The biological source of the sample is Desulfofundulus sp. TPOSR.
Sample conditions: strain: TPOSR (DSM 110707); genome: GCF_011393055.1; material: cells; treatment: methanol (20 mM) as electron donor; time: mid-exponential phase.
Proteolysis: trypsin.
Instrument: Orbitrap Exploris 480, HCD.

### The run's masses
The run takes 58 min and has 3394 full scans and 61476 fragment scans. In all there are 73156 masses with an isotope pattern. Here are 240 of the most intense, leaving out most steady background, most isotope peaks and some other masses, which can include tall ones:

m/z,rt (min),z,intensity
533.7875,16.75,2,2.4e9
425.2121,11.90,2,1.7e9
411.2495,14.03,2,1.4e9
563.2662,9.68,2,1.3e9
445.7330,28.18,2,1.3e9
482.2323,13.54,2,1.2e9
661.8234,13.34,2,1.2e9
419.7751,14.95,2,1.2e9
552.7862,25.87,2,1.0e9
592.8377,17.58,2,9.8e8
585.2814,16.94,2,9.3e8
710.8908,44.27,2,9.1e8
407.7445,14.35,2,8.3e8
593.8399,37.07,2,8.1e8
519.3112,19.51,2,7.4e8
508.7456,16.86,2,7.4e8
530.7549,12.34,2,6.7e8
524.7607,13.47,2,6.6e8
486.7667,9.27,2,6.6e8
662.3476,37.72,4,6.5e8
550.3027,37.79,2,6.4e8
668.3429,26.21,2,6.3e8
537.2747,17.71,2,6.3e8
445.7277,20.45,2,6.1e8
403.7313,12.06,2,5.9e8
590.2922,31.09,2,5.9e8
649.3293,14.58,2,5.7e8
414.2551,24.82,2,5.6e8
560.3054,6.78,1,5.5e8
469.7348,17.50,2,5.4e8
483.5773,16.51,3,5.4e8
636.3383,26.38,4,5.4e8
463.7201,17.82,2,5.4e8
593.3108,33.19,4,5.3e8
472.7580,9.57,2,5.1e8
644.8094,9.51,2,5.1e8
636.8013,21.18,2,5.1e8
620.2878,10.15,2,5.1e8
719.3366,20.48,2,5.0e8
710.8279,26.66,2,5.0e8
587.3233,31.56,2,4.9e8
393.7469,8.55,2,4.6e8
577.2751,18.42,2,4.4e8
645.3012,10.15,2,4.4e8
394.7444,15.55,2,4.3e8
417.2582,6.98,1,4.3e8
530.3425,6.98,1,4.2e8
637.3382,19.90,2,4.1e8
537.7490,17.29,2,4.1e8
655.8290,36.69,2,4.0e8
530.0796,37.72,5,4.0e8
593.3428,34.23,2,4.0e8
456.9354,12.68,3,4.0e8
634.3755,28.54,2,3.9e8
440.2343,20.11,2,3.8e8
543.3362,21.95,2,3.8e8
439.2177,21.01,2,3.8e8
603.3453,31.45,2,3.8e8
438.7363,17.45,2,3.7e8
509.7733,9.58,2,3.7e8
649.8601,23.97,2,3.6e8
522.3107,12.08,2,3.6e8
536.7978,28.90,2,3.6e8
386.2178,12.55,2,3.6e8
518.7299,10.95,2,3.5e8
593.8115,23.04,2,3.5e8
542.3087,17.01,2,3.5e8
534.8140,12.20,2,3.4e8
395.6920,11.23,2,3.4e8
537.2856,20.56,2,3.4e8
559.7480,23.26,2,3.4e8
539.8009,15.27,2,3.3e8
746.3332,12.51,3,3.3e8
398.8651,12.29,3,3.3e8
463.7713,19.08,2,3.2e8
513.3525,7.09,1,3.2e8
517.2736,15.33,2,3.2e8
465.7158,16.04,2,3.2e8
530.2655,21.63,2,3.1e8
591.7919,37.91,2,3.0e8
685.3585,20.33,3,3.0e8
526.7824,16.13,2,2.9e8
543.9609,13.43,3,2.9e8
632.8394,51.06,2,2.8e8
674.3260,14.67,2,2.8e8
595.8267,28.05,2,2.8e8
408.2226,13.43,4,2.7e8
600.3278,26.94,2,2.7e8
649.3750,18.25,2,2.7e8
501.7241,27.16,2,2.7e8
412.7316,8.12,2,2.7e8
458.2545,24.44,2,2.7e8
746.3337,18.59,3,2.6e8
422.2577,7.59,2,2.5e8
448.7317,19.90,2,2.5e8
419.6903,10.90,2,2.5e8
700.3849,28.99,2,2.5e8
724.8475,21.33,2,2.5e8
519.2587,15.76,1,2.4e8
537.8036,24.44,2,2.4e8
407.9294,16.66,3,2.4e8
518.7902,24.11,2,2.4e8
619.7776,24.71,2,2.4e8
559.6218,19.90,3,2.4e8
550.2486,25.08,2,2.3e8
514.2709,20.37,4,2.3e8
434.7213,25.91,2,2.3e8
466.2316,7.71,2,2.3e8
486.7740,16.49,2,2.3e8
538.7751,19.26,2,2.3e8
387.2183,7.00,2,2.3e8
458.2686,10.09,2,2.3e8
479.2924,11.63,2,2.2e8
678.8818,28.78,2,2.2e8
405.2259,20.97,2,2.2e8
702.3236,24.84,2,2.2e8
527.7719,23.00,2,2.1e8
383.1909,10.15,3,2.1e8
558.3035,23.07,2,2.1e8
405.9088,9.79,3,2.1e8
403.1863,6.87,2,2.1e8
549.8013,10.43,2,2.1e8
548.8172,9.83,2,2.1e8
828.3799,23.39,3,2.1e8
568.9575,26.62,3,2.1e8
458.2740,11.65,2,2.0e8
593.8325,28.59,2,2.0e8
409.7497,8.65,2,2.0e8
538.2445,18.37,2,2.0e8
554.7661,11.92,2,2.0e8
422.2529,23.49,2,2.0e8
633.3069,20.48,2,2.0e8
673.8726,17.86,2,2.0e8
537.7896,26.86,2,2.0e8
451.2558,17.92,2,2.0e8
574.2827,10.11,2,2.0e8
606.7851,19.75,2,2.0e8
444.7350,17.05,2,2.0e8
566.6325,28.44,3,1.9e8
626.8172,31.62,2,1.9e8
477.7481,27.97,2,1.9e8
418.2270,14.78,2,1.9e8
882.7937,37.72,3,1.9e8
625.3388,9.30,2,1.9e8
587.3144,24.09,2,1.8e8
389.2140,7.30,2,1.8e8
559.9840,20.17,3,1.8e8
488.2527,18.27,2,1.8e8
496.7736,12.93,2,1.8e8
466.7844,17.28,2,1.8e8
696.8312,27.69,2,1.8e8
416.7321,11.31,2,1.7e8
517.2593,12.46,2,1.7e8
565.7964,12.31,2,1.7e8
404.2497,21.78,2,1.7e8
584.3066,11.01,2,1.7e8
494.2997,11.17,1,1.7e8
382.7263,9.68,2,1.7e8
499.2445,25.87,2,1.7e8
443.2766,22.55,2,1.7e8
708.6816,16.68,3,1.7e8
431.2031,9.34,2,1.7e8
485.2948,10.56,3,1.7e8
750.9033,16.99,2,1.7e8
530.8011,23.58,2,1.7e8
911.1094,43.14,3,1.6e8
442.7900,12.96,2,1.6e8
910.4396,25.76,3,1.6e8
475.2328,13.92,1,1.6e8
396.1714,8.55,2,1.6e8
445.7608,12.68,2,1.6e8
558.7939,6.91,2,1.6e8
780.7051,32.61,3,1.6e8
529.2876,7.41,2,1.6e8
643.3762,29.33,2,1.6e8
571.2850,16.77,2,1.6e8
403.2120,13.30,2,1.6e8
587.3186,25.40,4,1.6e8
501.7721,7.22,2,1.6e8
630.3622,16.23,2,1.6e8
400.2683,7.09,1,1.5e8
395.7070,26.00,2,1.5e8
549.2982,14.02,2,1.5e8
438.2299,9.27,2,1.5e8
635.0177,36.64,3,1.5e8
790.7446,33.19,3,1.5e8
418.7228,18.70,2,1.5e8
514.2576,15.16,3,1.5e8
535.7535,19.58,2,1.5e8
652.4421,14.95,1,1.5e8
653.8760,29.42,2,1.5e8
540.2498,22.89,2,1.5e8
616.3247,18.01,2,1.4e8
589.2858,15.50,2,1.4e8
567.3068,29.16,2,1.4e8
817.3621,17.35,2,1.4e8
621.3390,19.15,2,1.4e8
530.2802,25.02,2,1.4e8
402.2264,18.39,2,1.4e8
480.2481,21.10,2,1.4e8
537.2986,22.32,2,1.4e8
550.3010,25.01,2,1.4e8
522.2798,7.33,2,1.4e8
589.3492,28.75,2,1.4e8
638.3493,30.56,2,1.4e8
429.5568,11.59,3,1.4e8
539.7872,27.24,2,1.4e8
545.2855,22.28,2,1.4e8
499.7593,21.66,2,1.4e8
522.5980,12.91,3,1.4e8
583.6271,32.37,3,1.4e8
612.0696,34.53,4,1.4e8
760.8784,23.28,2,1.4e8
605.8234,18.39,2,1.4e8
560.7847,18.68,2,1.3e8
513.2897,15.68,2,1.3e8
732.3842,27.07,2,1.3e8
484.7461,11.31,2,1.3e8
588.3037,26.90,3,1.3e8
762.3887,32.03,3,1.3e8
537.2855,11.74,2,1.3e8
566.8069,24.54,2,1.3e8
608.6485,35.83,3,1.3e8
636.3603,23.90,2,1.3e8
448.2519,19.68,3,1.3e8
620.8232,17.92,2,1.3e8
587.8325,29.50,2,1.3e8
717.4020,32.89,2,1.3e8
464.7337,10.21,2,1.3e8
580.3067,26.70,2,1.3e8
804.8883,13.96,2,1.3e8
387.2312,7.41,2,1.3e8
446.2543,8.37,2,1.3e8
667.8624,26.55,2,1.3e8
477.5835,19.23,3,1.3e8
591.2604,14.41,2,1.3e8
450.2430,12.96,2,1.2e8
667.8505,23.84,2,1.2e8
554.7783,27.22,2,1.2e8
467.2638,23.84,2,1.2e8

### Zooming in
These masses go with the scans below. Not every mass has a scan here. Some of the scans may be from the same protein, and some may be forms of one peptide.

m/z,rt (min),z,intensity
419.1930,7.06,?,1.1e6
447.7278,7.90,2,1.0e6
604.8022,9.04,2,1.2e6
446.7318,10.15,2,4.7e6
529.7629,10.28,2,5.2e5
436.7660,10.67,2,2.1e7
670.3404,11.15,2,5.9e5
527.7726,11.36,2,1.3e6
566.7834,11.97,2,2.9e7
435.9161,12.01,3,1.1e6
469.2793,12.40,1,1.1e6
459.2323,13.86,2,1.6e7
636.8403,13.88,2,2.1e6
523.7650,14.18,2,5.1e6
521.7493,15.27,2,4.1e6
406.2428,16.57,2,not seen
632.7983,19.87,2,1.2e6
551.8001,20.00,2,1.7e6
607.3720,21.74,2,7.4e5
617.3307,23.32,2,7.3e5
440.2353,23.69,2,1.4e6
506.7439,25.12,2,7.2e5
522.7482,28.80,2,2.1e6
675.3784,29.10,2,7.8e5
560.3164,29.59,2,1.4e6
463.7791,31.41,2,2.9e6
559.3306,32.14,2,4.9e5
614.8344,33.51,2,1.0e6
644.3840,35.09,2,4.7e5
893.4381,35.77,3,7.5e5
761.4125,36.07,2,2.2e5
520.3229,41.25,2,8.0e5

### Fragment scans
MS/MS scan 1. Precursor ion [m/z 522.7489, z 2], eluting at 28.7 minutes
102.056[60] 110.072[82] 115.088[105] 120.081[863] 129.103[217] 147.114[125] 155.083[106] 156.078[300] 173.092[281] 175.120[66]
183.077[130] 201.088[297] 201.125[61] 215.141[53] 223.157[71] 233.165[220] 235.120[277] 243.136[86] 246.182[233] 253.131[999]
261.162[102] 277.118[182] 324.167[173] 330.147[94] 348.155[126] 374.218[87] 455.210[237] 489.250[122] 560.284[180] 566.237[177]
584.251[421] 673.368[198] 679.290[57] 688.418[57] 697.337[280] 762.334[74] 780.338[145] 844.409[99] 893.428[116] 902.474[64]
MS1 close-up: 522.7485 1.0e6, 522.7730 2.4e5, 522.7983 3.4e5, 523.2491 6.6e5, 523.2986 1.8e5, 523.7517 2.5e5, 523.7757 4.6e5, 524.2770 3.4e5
Ion assignments: 253.131 is y2, 120.081 is imm F, 584.251 is y5, 156.078 is y1, 201.088 is b2, 173.092 is a2, 697.337 is y6, 235.120 is y2-H2O, 455.210 is y4, 233.165 is int FL-CO, 566.237 is y5-H2O, 324.167 is y3, 183.077 is b2-H2O, 348.155 is b3, 261.162 is int FL, 844.409 is y7, 330.147 is b3-H2O, 243.136 is int LE, 110.072 is imm H, 102.056 is a1, 215.141 is int LE-CO
Candidate: EAFLEMAPH (0.99)
Source protein: Histidinol dehydrogenase (hisD, A0A1M6IUS5, Desulfofundulus thermosubterraneus)

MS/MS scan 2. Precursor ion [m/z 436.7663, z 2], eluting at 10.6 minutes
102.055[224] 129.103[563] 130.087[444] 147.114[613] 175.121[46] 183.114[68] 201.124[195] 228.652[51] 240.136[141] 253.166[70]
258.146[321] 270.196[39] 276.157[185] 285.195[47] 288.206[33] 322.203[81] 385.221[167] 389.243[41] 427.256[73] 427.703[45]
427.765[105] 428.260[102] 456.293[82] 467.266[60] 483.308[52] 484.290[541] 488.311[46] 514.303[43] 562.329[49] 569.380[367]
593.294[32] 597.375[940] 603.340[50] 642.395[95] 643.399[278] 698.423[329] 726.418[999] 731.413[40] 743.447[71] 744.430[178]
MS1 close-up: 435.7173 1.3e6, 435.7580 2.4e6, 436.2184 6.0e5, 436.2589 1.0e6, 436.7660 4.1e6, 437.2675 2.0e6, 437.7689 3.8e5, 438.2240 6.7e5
Ion assignments: 726.418 is b6, 597.375 is b5, 147.114 is y1, 129.103 is y1-H2O, 484.290 is b4, 130.087 is y1-NH3, 569.380 is a5, 698.423 is a6, 258.146 is y2-H2O, 102.055 is imm E, 276.157 is y2, 385.221 is b3, 427.765 is precursor-H2O^2, 456.293 is a4, 253.166 is b2-NH3, 467.266 is b4-NH3, 603.340 is y5, 488.311 is y4, 389.243 is y3, 270.196 is b2
Candidate: LRDVIEK (0.95)
Source protein: Small ribosomal subunit protein uS13 (rpsM, A0A1M6GA40, Desulfofundulus thermosubterraneus)

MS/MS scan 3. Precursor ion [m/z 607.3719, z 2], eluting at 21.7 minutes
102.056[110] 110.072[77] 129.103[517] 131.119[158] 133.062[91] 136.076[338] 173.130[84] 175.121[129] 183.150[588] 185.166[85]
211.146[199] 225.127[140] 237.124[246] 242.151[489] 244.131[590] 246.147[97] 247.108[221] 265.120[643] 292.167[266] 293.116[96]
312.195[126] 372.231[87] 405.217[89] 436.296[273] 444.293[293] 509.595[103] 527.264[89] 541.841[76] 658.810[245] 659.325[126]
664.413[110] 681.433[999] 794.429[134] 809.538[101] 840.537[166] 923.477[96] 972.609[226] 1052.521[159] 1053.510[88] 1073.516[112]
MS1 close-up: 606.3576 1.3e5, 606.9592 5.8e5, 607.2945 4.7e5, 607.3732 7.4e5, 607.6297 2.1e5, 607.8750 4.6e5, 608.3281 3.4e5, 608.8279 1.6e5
Ion assignments: 681.433 is y6, 242.151 is b2, 136.076 is imm Y, 436.296 is int KPPI, 972.609 is y8, 225.127 is b2-NH3, 664.413 is y6-NH3, 809.538 is y7, 246.147 is y2, 133.062 is y1, 405.217 is b3
Candidate: LQYKPPIKLN (0.99)
Source protein: Uncharacterized protein (SAMN02745219_01085, A0A1M6E0V1, Desulfofundulus thermosubterraneus)

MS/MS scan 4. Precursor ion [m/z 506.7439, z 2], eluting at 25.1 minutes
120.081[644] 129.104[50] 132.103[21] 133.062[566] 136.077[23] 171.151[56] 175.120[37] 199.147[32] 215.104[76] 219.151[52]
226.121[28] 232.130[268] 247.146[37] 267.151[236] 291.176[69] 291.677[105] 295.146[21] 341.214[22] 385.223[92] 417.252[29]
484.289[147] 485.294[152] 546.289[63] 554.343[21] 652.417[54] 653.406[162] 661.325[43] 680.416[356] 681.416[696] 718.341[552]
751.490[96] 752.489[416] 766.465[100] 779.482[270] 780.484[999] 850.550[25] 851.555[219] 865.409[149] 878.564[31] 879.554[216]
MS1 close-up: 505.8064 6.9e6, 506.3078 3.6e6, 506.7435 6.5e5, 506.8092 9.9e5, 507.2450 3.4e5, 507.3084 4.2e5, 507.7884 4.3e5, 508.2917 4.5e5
Ion assignments: 120.081 is imm F, 718.341 is y6, 267.151 is a2, 865.409 is y7, 546.289 is y4, 661.325 is y5, 175.120 is y1, 417.252 is y3, 295.146 is b2
Candidate: FFGDEIER (0.99)
Source protein: UvrABC system protein B (uvrB, A0A1M6C369, Desulfofundulus thermosubterraneus)

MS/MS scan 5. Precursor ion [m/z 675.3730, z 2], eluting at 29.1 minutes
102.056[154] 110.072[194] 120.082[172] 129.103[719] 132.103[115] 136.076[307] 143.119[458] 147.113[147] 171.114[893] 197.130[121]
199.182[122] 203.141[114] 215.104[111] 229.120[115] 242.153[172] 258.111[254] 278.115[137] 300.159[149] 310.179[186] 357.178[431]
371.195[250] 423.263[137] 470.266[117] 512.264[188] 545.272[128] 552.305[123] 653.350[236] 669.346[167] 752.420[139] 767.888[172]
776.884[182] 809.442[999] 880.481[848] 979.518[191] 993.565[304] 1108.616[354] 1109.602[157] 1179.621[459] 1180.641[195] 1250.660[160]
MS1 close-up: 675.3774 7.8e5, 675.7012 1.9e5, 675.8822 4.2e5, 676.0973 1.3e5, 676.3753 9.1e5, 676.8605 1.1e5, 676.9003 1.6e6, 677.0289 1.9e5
Ion assignments: 809.442 is y7, 171.114 is b2, 880.481 is y8, 129.103 is y1-H2O, 1179.621 is y11, 143.119 is a2, 357.178 is b4, 136.076 is imm Y, 993.565 is y9, 258.111 is int AAD, 371.195 is int AADL, 653.350 is y5, 310.179 is y2, 242.153 is b3, 1250.660 is y12, 102.056 is imm E, 147.113 is y1, 752.420 is y6, 423.263 is y3, 552.305 is y4, 470.266 is b5, 229.120 is int DL
Candidate: VAADLAGVTEIYK (0.99)
Source protein: Histidinol dehydrogenase (hisD, A0A1M6IUS5, Desulfofundulus thermosubterraneus)

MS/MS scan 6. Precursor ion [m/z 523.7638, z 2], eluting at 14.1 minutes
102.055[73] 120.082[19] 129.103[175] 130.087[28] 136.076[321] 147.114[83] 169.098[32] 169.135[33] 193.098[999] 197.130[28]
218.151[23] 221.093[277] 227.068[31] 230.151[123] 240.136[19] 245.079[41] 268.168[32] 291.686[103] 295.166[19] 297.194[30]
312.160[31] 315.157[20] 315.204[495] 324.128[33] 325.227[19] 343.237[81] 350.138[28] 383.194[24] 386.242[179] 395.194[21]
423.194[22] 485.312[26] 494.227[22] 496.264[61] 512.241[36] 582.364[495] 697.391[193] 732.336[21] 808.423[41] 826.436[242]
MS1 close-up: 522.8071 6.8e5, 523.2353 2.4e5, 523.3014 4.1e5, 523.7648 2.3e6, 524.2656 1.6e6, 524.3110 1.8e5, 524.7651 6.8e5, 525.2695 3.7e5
Ion assignments: 193.098 is a2, 315.204 is y3, 582.364 is y6, 136.076 is imm Y, 221.093 is b2, 826.436 is y8, 697.391 is y7, 386.242 is y4, 129.103 is y1-H2O, 291.686 is y6^2, 147.114 is y1, 102.055 is imm E, 245.079 is int ED, 808.423 is y8-H2O, 169.135 is int PV-CO, 268.168 is int PVA, 169.098 is int AP, 227.068 is int ED-H2O, 312.160 is int DPV, 297.194 is y3-H2O, 350.138 is b3, 197.130 is int PV, 130.087 is y1-NH3, 485.312 is y5, 383.194 is int DPVA, 218.151 is y2, 240.136 is int APA
Candidate: GYEDPVAPAK (0.99)
Source protein: Large ribosomal subunit protein uL10 (rplJ, A0A1M6LZF4, Desulfofundulus thermosubterraneus)

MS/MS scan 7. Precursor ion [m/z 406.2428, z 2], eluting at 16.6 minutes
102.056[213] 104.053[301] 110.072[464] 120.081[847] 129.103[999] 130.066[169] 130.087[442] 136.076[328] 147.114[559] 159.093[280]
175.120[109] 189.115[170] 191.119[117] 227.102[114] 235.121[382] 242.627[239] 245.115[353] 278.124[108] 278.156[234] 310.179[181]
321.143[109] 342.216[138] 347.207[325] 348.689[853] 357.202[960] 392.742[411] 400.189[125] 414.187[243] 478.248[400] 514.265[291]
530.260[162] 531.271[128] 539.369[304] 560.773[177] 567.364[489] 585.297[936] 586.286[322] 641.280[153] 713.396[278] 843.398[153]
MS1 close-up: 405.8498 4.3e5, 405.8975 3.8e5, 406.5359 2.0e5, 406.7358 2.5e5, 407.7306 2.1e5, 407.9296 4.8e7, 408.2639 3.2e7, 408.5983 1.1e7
Ion assignments: none made
Candidate: no peptide assigned

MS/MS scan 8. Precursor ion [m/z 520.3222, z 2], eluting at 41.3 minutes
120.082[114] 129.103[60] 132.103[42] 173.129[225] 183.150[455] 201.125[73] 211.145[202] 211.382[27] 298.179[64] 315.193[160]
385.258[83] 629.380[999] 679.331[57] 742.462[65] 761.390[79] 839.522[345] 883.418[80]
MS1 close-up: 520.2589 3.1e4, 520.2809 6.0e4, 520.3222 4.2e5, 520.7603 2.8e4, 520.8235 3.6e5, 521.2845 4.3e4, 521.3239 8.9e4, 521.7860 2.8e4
Ion assignments: 629.380 is y5, 183.150 is int LP-CO, 839.522 is y7, 173.129 is a2, 211.145 is int LP, 315.193 is y5^2, 120.082 is imm F, 385.258 is y3, 201.125 is b2, 742.462 is y6, 298.179 is b3, 132.103 is y1
Candidate: SLPLPFPRL (0.99)
Source protein: Uncharacterized protein (SAMN02745219_01085, A0A1M6E0V1, Desulfofundulus thermosubterraneus)

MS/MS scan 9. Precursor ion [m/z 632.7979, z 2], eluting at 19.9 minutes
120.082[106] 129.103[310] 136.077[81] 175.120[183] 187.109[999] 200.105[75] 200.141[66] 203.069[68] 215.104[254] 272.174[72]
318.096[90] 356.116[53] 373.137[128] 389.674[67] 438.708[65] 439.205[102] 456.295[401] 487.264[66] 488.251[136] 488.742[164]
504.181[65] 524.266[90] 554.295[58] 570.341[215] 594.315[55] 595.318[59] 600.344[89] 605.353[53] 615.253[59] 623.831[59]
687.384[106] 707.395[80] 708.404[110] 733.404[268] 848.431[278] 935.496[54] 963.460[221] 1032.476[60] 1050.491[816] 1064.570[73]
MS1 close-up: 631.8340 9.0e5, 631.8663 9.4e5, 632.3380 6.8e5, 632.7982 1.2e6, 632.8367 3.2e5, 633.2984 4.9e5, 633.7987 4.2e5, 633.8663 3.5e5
Ion assignments: 187.109 is a2, 1050.491 is y9, 456.295 is y4, 848.431 is y7, 733.404 is y6, 215.104 is b2, 963.460 is y8, 570.341 is y5, 175.120 is y1, 318.096 is int SDD, 136.077 is imm Y, 203.069 is int SD, 1032.476 is y9-H2O
Candidate: DVSDDYNPAIR (0.99)
Source protein: Uncharacterized protein (SAMN02745219_01085, A0A1M6E0V1, Desulfofundulus thermosubterraneus)

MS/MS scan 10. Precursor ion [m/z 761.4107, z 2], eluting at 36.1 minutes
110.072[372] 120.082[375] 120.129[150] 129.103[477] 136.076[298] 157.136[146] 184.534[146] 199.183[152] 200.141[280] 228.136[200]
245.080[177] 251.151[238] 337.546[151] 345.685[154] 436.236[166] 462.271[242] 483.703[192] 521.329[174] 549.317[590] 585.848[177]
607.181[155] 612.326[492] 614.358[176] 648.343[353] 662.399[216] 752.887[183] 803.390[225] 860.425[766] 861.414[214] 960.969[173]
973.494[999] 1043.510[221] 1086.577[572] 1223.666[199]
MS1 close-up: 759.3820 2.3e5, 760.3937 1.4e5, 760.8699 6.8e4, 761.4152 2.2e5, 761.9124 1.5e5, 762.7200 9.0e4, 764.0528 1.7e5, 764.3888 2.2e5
Ion assignments: 973.494 is y9, 860.425 is y8, 549.317 is b5, 1086.577 is y10, 612.326 is y11^2, 110.072 is imm H, 200.141 is a2, 251.151 is int HL, 803.390 is y7, 662.399 is b6, 228.136 is b2, 1223.666 is y11, 752.887 is precursor-NH3^2, 436.236 is b4
Candidate: NLAHLIGEVAEEAR (0.90)
Source protein: Methyl-accepting chemotaxis protein (SAMN02745219_00167, A0A1M6AJZ8, Desulfofundulus thermosubterraneus)

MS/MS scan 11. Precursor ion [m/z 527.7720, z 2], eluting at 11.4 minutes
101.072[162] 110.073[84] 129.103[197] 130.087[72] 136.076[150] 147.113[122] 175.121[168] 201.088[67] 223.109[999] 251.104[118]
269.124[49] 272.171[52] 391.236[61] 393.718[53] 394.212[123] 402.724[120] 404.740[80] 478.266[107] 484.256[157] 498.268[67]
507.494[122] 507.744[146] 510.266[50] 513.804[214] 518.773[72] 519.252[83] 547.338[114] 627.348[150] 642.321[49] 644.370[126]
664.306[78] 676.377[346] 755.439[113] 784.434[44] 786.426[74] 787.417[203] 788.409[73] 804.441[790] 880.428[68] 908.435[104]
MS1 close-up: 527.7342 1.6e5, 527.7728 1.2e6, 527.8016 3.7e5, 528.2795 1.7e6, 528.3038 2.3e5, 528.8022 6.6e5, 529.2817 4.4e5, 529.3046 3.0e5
Ion assignments: 223.109 is a2, 804.441 is y6, 676.377 is y5, 787.417 is y6-NH3, 129.103 is y1-H2O, 101.072 is imm Q, 484.256 is y7^2, 136.076 is imm Y, 394.212 is y6-NH3^2, 147.113 is y1, 402.724 is y6^2, 251.104 is b2, 547.338 is y4, 908.435 is b7, 664.306 is b5, 786.426 is y6-H2O, 130.087 is y1-NH3, 391.236 is y3, 393.718 is y6-H2O^2
Candidate: SYQERPFK (0.99)
Source protein: UvrABC system protein B (uvrB, A0A1M6C369, Desulfofundulus thermosubterraneus)

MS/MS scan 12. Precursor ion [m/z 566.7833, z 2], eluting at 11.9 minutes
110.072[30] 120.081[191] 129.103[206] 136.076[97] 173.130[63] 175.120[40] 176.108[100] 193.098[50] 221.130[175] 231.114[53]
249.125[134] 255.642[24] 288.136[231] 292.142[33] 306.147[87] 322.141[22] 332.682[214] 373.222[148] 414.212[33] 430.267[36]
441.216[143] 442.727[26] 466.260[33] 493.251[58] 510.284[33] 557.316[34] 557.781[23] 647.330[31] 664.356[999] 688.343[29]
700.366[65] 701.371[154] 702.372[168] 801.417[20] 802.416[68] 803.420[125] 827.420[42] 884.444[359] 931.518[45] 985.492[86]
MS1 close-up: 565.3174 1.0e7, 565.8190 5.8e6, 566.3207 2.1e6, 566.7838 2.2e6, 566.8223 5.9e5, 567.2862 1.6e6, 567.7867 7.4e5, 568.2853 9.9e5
Ion assignments: none made
Candidate: not identified

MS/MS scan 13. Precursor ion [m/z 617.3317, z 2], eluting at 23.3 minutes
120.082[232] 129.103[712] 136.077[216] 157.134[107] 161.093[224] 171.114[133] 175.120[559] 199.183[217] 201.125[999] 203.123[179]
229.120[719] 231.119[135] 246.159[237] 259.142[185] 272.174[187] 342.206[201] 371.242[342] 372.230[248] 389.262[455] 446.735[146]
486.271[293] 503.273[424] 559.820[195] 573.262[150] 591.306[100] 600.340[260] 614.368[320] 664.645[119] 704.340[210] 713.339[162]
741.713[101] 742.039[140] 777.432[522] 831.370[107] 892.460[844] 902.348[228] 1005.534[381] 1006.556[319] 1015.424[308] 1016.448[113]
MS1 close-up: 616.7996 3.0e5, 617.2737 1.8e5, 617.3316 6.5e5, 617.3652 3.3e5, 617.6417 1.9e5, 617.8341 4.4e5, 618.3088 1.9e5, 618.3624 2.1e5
Ion assignments: 201.125 is a2, 892.460 is y7, 229.120 is b2, 175.120 is y1, 777.432 is y6, 503.273 is y8^2, 1005.534 is y8, 371.242 is y3, 614.368 is y5, 486.271 is y4, 136.077 is imm Y, 342.206 is b3, 559.820 is y9^2, 272.174 is y2, 446.735 is y7^2
Candidate: DIIDYKDVPR (0.99)
Source protein: Small ribosomal subunit protein bS18 (rpsR, A0A1M6D4E3, Desulfofundulus thermosubterraneus)

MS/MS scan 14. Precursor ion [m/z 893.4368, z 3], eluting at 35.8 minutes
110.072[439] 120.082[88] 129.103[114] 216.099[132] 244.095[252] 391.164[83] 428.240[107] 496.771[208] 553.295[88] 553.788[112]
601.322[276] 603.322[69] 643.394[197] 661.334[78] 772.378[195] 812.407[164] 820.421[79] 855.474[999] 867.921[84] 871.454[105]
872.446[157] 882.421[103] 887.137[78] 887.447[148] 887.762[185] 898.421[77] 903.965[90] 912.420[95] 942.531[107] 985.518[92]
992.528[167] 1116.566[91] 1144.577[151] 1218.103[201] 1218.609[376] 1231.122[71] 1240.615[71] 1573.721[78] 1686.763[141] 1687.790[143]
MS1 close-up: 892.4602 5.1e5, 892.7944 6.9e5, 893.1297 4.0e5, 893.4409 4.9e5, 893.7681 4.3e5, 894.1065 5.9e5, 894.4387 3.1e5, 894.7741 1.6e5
Ion assignments: 855.474 is y7, 110.072 is imm H, 1218.609 is y20^2+i, 244.095 is b2, 496.771 is y8^2, 1218.103 is y20^2, 643.394 is y5, 887.762 is precursor-NH3^3, 992.528 is y8, 812.407 is y20^3, 1144.577 is y19^2, 1686.763 is b14, 216.099 is a2, 428.240 is y7^2, 912.420 is b15^2, 120.082 is imm F, 391.164 is b3
Candidate: NEFGFDYLRDNMAIHPDQLVQR (0.40); alternatively NEFGFDYLRDNMALHPDQLVQR (0.20)
Source protein: Protein translocase subunit SecA (secA, A0A1M6BYY3, Desulfofundulus thermosubterraneus), if the peptide is right

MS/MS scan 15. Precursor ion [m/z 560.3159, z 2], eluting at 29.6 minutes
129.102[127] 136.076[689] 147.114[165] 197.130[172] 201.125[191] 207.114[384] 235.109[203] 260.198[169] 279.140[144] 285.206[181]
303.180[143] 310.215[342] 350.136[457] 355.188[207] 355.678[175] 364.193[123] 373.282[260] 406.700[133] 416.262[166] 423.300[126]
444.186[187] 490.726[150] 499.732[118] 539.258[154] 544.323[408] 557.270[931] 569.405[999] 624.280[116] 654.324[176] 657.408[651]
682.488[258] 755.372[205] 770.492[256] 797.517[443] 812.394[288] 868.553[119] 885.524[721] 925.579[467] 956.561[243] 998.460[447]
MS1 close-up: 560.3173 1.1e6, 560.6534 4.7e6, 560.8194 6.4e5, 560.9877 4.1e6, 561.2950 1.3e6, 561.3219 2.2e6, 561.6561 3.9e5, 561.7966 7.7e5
Ion assignments: 885.524 is y8, 136.076 is imm Y, 657.408 is y6, 350.136 is b3, 544.323 is y5, 207.114 is a2, 770.492 is y7, 956.561 is y9, 235.109 is b2, 416.262 is y4, 303.180 is y3
Candidate: YADILQIGAR (0.99)
Source protein: 3-deoxy-D-arabinoheptulosonate-7-phosphate synthase (SAMN02745219_02016, A0A1M6HH23, Desulfofundulus thermosubterraneus)

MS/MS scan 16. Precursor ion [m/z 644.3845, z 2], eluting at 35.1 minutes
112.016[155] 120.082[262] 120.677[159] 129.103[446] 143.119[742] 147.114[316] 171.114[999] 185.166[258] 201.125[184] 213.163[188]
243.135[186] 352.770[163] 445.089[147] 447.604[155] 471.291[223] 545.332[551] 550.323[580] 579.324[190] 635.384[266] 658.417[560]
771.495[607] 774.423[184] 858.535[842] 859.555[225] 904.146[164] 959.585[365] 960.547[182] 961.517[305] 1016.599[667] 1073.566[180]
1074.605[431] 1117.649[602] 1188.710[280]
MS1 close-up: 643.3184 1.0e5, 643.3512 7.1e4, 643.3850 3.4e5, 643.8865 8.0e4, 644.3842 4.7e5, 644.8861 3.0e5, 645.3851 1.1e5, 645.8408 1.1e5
Ion assignments: 171.114 is b2, 858.535 is y8, 143.119 is a2, 1016.599 is y10, 771.495 is y7, 1117.649 is y11, 550.323 is y11-H2O^2, 658.417 is y6, 545.332 is y5, 129.103 is y1-H2O, 959.585 is y9, 147.114 is y1, 1188.710 is y12, 635.384 is precursor-H2O^2, 185.166 is int IV-CO, 471.291 is y9-H2O^2, 213.163 is int IV, 201.125 is int SL
Candidate: VATGTSLIADIVK (0.99)
Source protein: Zinc ABC transporter substrate-binding protein (GFC01_06365, A0A6N7IPC6, Desulfofundulus thermobenzoicus)

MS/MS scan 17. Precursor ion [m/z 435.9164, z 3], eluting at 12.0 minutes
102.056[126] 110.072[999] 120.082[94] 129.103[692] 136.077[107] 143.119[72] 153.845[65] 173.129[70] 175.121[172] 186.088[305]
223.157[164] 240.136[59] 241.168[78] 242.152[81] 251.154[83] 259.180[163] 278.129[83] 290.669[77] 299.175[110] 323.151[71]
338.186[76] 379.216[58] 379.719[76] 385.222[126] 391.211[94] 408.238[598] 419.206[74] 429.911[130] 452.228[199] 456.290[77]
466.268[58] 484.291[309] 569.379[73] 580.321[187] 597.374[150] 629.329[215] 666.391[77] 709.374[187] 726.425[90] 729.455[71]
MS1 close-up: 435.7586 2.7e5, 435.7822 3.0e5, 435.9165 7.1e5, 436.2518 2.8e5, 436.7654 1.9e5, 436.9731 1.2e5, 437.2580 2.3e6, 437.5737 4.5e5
Relative to scan 2, the neutral mass is about 433.21 Da heavier. The peaks in common include scan 2's b3, b4, b5 and b6. Moved by the same mass: scan 2's y1 to 580.321 (y4 here), y2 to 709.374 (y5 here).
Ion assignments: 484.291 is b4, 452.228 is y3, 580.321 is y4, 709.374 is y5, 175.121 is y1, 597.374 is b5, 429.911 is precursor-H2O^3, 102.056 is imm E, 385.222 is b3, 136.077 is imm Y, 726.425 is b6, 290.669 is y4^2, 338.186 is y2, 569.379 is a5
Candidate: LRDVIEKNYR (0.99)
Source protein: Small ribosomal subunit protein uS13 (rpsM, A0A1M6GA40, Desulfofundulus thermosubterraneus)

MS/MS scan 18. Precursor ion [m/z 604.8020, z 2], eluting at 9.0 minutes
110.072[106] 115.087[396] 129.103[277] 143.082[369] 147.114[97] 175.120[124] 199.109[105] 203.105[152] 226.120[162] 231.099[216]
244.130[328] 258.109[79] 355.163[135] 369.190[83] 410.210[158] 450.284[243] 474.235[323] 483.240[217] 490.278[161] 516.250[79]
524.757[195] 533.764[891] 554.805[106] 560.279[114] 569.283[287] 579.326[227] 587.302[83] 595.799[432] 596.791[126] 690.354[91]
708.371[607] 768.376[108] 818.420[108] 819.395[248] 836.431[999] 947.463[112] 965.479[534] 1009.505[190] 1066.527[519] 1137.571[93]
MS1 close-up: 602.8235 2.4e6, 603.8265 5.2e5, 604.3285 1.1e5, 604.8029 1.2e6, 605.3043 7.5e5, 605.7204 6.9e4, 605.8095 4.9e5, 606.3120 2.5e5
Ion assignments: 836.431 is y6, 533.764 is y8^2, 708.371 is y5, 965.479 is y7, 1066.527 is y8, 595.799 is precursor-H2O^2, 115.087 is a2, 143.082 is b2, 244.130 is b3, 474.235 is y7-H2O^2, 569.283 is y9^2, 129.103 is y1-H2O, 450.284 is y3, 579.326 is y4, 483.240 is y7^2, 231.099 is int TE, 524.757 is y8-H2O^2, 226.120 is b3-H2O, 203.105 is int TE-CO, 355.163 is b4-H2O, 560.279 is y9-H2O^2, 947.463 is y7-H2O, 818.420 is y6-H2O, 147.114 is y1, 690.354 is y5-H2O, 258.109 is int EQ
Candidate: AATEQEEFRK (0.99)
Source protein: Protein translocase subunit SecA (secA, A0A1M6BYY3, Desulfofundulus thermosubterraneus)

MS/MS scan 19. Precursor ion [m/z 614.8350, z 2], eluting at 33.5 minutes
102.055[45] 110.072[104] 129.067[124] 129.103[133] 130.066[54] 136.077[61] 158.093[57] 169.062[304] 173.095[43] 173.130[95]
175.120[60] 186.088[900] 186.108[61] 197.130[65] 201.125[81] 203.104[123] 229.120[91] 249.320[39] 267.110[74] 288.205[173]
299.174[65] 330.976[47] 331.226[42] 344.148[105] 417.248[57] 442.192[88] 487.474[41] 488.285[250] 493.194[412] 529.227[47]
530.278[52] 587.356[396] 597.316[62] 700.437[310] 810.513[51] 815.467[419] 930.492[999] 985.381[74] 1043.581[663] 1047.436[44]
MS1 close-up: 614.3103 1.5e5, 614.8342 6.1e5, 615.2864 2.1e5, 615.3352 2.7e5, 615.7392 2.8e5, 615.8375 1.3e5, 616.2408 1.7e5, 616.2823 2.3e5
Ion assignments: 930.492 is y8, 186.088 is b2, 1043.581 is y9, 815.467 is y7, 587.356 is y5, 700.437 is y6, 169.062 is b2-NH3, 488.285 is y4, 288.205 is y2, 344.148 is int IDD, 229.120 is int ID, 201.125 is int ID-CO, 299.174 is b3, 175.120 is y1, 158.093 is a2, 417.248 is y3, 529.227 is b5, 102.055 is imm E
Candidate: GQIDDLVAEIR (0.99)
Source protein: UvrABC system protein B (uvrB, A0A1M6C369, Desulfofundulus thermosubterraneus)

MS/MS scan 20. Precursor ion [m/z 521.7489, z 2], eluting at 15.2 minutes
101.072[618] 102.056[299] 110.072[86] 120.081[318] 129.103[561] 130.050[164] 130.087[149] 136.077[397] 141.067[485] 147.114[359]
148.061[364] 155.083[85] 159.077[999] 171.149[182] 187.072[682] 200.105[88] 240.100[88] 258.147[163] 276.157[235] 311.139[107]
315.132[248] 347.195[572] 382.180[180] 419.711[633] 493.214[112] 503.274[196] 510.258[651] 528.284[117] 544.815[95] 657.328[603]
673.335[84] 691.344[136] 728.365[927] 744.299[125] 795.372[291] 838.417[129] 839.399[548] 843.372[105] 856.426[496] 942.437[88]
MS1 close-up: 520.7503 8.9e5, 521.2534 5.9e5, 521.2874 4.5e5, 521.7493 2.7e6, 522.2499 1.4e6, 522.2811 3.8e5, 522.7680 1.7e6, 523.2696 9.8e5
Ion assignments: 159.077 is a2, 728.365 is y6, 187.072 is b2, 510.258 is y4, 419.711 is y7-H2O^2, 101.072 is imm Q, 657.328 is y5, 347.195 is y3, 129.103 is y1-H2O, 839.399 is y7-NH3, 856.426 is y7, 136.077 is imm Y, 147.114 is y1, 120.081 is imm F, 102.056 is imm E, 315.132 is b3, 276.157 is y2, 382.180 is int AFY, 258.147 is y2-H2O, 130.087 is y1-NH3, 838.417 is y7-H2O, 311.139 is int FY, 200.105 is int QA
Candidate: GEQAFYAEK (0.99)
Source protein: CxxC-x17-CxxC domain-containing protein (SAMN02745219_00376, A0A1M6BB84, Desulfofundulus thermosubterraneus)

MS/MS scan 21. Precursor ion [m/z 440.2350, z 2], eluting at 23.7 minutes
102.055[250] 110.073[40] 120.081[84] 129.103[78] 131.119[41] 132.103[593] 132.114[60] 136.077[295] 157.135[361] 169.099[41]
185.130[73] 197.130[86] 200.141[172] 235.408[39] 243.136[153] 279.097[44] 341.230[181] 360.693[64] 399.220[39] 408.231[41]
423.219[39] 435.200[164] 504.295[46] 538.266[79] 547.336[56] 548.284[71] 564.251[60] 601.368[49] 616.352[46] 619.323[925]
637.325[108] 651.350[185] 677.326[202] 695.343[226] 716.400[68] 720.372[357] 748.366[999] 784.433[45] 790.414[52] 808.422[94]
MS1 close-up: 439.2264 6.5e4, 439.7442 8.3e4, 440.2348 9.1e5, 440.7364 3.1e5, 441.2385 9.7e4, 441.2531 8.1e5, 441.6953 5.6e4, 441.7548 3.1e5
Ion assignments: 748.366 is b6, 619.323 is b5, 132.103 is y1, 157.135 is a2, 720.372 is a6, 136.077 is imm Y, 102.055 is imm E, 695.343 is y5, 677.326 is y5-H2O, 341.230 is b3, 435.200 is int RYD, 243.136 is y2-H2O, 808.422 is y6, 185.130 is b2, 548.284 is int LRYD, 790.414 is y6-H2O, 504.295 is b4, 279.097 is int YD
Candidate: ALRYDEL (0.99)
Source protein: Uncharacterized protein (SAMN02745219_01085, A0A1M6E0V1, Desulfofundulus thermosubterraneus)

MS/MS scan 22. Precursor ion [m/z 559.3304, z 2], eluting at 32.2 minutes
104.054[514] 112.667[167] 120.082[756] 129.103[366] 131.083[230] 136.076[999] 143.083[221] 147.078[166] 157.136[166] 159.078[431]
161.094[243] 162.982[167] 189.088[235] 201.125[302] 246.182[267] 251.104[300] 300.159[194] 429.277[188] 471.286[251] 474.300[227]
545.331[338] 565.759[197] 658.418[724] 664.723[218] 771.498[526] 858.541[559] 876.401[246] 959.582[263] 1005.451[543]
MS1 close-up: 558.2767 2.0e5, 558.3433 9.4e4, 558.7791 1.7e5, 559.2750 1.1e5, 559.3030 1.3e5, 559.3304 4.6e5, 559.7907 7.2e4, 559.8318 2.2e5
Compared with scan 16, this peptide measures about 170.11 Da lighter. Shared peaks include scan 16's y5, y6, y7, y8 and y9.
Ion assignments: 658.418 is y6, 858.541 is y8, 771.498 is y7, 159.078 is b2, 129.103 is y1-H2O, 545.331 is y5, 246.182 is y2, 959.582 is y9, 471.286 is y9-H2O^2, 131.083 is a2, 474.300 is y4, 300.159 is int IAD
Candidate: TGTSLIADIVK (0.99)
Source protein: Zinc ABC transporter substrate-binding protein (GFC01_06365, A0A6N7IPC6, Desulfofundulus thermobenzoicus)

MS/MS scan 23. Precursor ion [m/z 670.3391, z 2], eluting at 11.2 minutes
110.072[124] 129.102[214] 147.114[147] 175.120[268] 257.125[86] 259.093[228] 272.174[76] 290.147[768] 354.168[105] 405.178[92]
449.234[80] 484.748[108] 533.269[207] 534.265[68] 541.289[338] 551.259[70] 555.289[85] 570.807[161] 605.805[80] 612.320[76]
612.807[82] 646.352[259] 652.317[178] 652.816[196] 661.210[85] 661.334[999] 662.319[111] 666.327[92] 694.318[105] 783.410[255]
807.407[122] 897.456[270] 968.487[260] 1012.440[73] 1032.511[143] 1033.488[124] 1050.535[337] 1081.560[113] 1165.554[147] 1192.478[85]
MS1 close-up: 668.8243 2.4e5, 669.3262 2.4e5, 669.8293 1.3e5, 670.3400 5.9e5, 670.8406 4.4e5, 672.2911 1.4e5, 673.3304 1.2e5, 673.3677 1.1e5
Ion assignments: 661.334 is precursor-H2O^2, 290.147 is y2, 541.289 is y9^2, 1050.535 is b9, 897.456 is y7, 175.120 is y1, 968.487 is y8, 646.352 is y5, 783.410 is y6, 259.093 is b2, 533.269 is y4, 1165.554 is b10, 1032.511 is b9-H2O, 1033.488 is b9-NH3, 110.072 is imm H, 807.407 is b7, 1081.560 is y9, 484.748 is y8^2, 354.168 is b3-H2O, 694.318 is b6, 405.178 is y3, 666.327 is a6, 605.805 is y10^2, 449.234 is y7^2
Candidate: EELANHLKDDR (0.99)
Source protein: MobA-like NTP transferase domain-containing protein (SAMN02745219_00759, A0A1M6CUV4, Desulfofundulus thermosubterraneus)

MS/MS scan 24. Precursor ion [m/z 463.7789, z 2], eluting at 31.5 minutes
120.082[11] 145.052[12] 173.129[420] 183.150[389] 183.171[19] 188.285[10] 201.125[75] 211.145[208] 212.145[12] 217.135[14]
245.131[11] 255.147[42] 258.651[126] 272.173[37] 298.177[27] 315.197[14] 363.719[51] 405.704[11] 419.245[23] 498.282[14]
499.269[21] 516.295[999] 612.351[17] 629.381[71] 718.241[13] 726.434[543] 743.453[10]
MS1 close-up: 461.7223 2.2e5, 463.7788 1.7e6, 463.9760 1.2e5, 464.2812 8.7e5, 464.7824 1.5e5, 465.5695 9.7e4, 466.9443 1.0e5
Relative to scan 8, the neutral mass is about 113.09 Da lighter. Shared peaks include that scan's b2 and b3. Moved by the same mass, divided by the ion's charge: that scan's y3 to 272.173 (y2 here), y5 to 516.295 (y4 here), y5^2 to 258.651 (y4^2 here), y6 to 629.381 (y5 here), y7 to 726.434 (y6 here).
Ion assignments: 516.295 is y4, 726.434 is y6, 173.129 is a2, 183.150 is int LP-CO, 211.145 is int LP, 258.651 is y4^2, 201.125 is b2, 629.381 is y5, 363.719 is y6^2, 255.147 is y2-NH3, 272.173 is y2, 298.177 is b3, 419.245 is y3, 499.269 is y4-NH3, 612.351 is y5-NH3, 217.135 is int PF-CO, 498.282 is y4-H2O, 315.197 is y5^2, 245.131 is int PF, 120.082 is imm F
Candidate: SLPLPFPR (0.99)
Source protein: Uncharacterized protein (SAMN02745219_01085, A0A1M6E0V1, Desulfofundulus thermosubterraneus)

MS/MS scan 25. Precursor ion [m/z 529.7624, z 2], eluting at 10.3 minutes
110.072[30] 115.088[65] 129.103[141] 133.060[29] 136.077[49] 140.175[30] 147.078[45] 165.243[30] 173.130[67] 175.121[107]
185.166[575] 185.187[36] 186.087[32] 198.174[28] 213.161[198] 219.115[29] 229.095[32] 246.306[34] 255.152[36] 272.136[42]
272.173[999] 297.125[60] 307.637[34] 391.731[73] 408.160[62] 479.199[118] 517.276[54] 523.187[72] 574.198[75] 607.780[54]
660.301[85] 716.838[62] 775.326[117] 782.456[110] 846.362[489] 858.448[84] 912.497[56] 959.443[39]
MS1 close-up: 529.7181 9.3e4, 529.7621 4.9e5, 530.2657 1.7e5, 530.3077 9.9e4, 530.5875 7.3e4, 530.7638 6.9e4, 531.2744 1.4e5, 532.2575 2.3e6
Ion assignments: 272.173 is y2, 185.166 is a2, 846.362 is y8, 213.161 is b2, 775.326 is y7, 175.121 is y1, 660.301 is y6, 959.443 is y9
Candidate: VIADDSADPR (0.99)
Source protein: Histidinol dehydrogenase (hisD, A0A1M6IUS5, Desulfofundulus thermosubterraneus)

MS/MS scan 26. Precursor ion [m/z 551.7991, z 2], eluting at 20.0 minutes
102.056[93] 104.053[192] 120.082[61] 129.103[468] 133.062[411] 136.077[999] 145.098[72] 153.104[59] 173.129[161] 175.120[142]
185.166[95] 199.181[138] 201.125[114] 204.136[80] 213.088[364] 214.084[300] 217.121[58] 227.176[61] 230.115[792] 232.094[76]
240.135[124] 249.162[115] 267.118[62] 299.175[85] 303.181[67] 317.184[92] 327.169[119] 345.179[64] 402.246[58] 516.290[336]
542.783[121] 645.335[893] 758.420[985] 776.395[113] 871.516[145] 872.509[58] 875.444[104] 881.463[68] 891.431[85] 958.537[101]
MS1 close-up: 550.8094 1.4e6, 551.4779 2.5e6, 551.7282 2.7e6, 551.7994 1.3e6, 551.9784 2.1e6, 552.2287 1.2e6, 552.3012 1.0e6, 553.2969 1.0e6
Ion assignments: 758.420 is y6, 645.335 is y5, 516.290 is y4, 214.084 is b3-H2O, 175.120 is y1, 327.169 is b4-H2O, 958.537 is y8, 102.056 is imm E, 317.184 is a4, 232.094 is b3, 303.181 is y2, 345.179 is b4, 402.246 is y3
Candidate: GSSLLENVQR (0.99)
Source protein: MobA-like NTP transferase domain-containing protein (SAMN02745219_00759, A0A1M6CUV4, Desulfofundulus thermosubterraneus)

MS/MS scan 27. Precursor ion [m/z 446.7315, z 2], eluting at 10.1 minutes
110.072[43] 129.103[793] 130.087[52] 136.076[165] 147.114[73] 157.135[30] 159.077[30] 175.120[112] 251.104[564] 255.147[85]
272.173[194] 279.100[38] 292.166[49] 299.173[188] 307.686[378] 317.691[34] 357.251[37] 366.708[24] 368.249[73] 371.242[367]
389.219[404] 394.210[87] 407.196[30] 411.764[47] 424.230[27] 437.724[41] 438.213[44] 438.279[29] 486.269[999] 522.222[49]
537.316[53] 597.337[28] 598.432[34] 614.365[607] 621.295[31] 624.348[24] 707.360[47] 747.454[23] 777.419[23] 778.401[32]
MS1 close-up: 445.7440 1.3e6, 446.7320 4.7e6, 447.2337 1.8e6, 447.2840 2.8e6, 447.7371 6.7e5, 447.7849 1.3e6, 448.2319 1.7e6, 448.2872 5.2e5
Relative to scan 13, this peptide measures about 341.20 Da lighter. Recurring here: scan 13's y1, y2, y3, y4 and y5. Shifted by that mass, divided by the ion's charge: that scan's y9^2 to 389.219 (y6^2 here).
Ion assignments: 486.269 is y4, 614.365 is y5, 251.104 is a2, 389.219 is y6^2, 307.686 is y5^2, 371.242 is y3, 272.173 is y2, 299.173 is y5-NH3^2, 136.076 is imm Y, 175.120 is y1, 255.147 is y2-NH3, 522.222 is b4, 292.166 is int YK, 437.724 is precursor-H2O^2, 279.100 is b2, 621.295 is b5, 407.196 is b3, 597.337 is y5-NH3
Candidate: DYKDVPR (0.99)
Source protein: Small ribosomal subunit protein bS18 (rpsR, A0A1M6D4E3, Desulfofundulus thermosubterraneus)

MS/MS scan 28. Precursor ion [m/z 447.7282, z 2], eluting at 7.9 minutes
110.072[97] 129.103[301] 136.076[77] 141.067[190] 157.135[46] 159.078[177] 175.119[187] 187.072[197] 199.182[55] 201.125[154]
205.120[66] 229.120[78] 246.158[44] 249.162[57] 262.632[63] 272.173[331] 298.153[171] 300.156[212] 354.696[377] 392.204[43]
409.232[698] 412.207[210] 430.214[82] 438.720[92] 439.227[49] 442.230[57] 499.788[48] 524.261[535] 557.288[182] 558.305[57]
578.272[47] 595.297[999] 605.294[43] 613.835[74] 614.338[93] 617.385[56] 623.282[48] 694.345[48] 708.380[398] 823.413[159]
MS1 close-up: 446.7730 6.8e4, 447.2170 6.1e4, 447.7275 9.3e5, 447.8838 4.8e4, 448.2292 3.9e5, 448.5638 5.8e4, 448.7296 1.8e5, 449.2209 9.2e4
Ion assignments: 595.297 is y5, 409.232 is y3, 524.261 is y4, 708.380 is y6, 354.696 is y6^2, 272.173 is y2, 300.156 is b3, 412.207 is y7^2, 187.072 is b2, 175.119 is y1, 159.078 is a2, 298.153 is y5^2, 823.413 is y7, 201.125 is int DL-CO, 110.072 is imm H, 438.720 is precursor-H2O^2, 229.120 is int DL, 262.632 is y4^2, 623.282 is b6, 578.272 is y5-NH3, 392.204 is y3-NH3
Candidate: ADLADHPR (0.99)
Source protein: dTDP-glucose 4,6-dehydratase (SAMN02745219_01296, A0A1M6EVK8, Desulfofundulus thermosubterraneus)

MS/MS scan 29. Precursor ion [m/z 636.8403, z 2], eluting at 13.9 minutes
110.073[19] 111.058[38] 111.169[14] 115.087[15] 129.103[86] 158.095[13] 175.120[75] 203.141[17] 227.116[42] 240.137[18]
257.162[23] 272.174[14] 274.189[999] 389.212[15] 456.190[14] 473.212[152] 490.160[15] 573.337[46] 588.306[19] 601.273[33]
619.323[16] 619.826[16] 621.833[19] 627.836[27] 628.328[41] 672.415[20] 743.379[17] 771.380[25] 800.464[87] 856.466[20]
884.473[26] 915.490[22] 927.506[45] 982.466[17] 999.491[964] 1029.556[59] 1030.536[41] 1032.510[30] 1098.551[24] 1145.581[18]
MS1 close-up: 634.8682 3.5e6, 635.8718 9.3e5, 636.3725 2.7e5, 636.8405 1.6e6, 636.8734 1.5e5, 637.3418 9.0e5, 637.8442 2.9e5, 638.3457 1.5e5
Ion assignments: 274.189 is y2, 999.491 is b9, 473.212 is b4, 800.464 is y7, 175.120 is y1, 1029.556 is y9, 573.337 is y5, 227.116 is b2-NH3, 628.328 is precursor-NH3^2, 601.273 is b5, 627.836 is precursor-H2O^2, 884.473 is b8, 771.380 is b7, 1098.551 is b10, 257.162 is y2-NH3, 915.490 is y8, 672.415 is y6, 856.466 is a8, 982.466 is b9-NH3, 743.379 is a7, 389.212 is y3, 456.190 is b4-NH3, 158.095 is y1-NH3
Candidate: SRNDQVALDVR (0.99)
Source protein: Argininosuccinate lyase (argH, A0A1M6E606, Desulfofundulus thermosubterraneus)

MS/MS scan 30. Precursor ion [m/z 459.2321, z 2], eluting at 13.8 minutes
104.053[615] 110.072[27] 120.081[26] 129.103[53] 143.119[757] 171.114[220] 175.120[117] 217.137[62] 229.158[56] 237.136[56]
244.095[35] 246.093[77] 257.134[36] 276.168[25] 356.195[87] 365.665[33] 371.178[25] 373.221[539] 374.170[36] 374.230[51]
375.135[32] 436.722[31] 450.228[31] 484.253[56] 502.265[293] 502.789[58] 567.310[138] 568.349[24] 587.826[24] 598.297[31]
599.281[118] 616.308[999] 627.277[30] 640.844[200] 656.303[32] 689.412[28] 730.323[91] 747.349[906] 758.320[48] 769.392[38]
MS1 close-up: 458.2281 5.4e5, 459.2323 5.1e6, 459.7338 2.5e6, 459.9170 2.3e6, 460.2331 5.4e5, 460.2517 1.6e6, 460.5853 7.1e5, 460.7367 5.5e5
Ion assignments: 616.308 is y5, 747.349 is y6, 143.119 is a2, 104.053 is imm M, 373.221 is y3, 502.265 is y4, 171.114 is b2, 599.281 is y5-NH3, 175.120 is y1, 730.323 is y6-NH3, 356.195 is y3-NH3, 246.093 is int MN, 484.253 is y4-H2O, 244.095 is int NE, 365.665 is y6-NH3^2, 375.135 is int MNE, 450.228 is precursor-H2O^2, 598.297 is y5-H2O, 276.168 is y2
Candidate: GLMNEPTR (0.99)
Source protein: CxxC-x17-CxxC domain-containing protein (SAMN02745219_00376, A0A1M6BB84, Desulfofundulus thermosubterraneus)

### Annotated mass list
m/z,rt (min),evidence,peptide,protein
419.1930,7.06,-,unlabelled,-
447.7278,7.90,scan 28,ADLADHPR,"dTDP-glucose 4,6-dehydratase (A0A1M6EVK8)"
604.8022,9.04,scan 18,AATEQEEFRK,secA
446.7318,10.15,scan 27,DYKDVPR,rpsR
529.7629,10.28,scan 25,VIADDSADPR,hisD
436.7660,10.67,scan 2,LRDVIEK,rpsM
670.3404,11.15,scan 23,EELANHLKDDR,MobA-like NTP transferase domain-containing protein (A0A1M6CUV4)
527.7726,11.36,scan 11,SYQERPFK,uvrB
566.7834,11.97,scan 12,unlabelled,-
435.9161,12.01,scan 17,LRDVIEKNYR,rpsM
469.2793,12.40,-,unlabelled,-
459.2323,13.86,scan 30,GLMNEPTR,CxxC-x17-CxxC domain-containing protein (A0A1M6BB84)
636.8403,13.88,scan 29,SRNDQVALDVR,argH
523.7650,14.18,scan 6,GYEDPVAPAK,rplJ
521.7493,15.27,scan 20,GEQAFYAEK,CxxC-x17-CxxC domain-containing protein (A0A1M6BB84)
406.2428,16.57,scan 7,unlabelled,-
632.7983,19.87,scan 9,DVSDDYNPAIR,Uncharacterized protein (A0A1M6E0V1)
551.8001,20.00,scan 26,GSSLLENVQR,MobA-like NTP transferase domain-containing protein (A0A1M6CUV4)
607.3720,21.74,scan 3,LQYKPPIKLN,Uncharacterized protein (A0A1M6E0V1)
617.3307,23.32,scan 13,DIIDYKDVPR,rpsR
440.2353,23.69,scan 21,ALRYDEL,Uncharacterized protein (A0A1M6E0V1)
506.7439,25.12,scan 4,FFGDEIER,uvrB
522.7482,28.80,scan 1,EAFLEMAPH,hisD
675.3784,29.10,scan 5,VAADLAGVTEIYK,hisD
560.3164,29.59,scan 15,YADILQIGAR,3-deoxy-D-arabinoheptulosonate-7-phosphate synthase (A0A1M6HH23)
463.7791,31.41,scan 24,SLPLPFPR,Uncharacterized protein (A0A1M6E0V1)
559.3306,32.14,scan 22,TGTSLIADIVK,Zinc ABC transporter substrate-binding protein (A0A6N7IPC6)
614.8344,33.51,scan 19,GQIDDLVAEIR,uvrB
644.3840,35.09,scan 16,VATGTSLIADIVK,Zinc ABC transporter substrate-binding protein (A0A6N7IPC6)
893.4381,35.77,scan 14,NEFGFDYLRDNMAIHPDQLVQR (only a guess),"secA, if the peptide is right"
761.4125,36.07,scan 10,NLAHLIGEVAEEAR,Methyl-accepting chemotaxis protein (A0A1M6AJZ8)
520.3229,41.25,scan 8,SLPLPFPRL,Uncharacterized protein (A0A1M6E0V1)

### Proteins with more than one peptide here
- Scans 1, 5 and 25: 3 peptides of Histidinol dehydrogenase (hisD, A0A1M6IUS5, Desulfofundulus thermosubterraneus). These scans cover residues 171-183, 238-247 and 396-404 of its 435 residues.
- Scans 2 and 17: 2 peptides of Small ribosomal subunit protein uS13 (rpsM, A0A1M6GA40, Desulfofundulus thermosubterraneus). These scans cover residues 56-65 of its 123 residues.
- Scans 3, 8, 9, 21 and 24: 5 peptides of Uncharacterized protein (SAMN02745219_01085, A0A1M6E0V1, Desulfofundulus thermosubterraneus). These scans cover residues 2-21, 77-86 and 389-395 of its 538 residues.
- Scans 4, 11 and 19: 3 peptides of UvrABC system protein B (uvrB, A0A1M6C369, Desulfofundulus thermosubterraneus). These scans cover residues 2-9, 219-226 and 432-442 of its 680 residues.
- Scans 13 and 27: 2 peptides of Small ribosomal subunit protein bS18 (rpsR, A0A1M6D4E3, Desulfofundulus thermosubterraneus). These scans cover residues 23-32 of its 77 residues.
- Scans 16 and 22: 2 peptides of Zinc ABC transporter substrate-binding protein (GFC01_06365, A0A6N7IPC6, Desulfofundulus thermobenzoicus). These scans cover residues 33-45 of its 281 residues.
- Scans 20 and 30: 2 peptides of CxxC-x17-CxxC domain-containing protein (SAMN02745219_00376, A0A1M6BB84, Desulfofundulus thermosubterraneus). These scans cover residues 22-38 of its 100 residues.
- Scans 23 and 26: 2 peptides of MobA-like NTP transferase domain-containing protein (SAMN02745219_00759, A0A1M6CUV4, Desulfofundulus thermosubterraneus). These scans cover residues 59-69 and 76-85 of its 253 residues.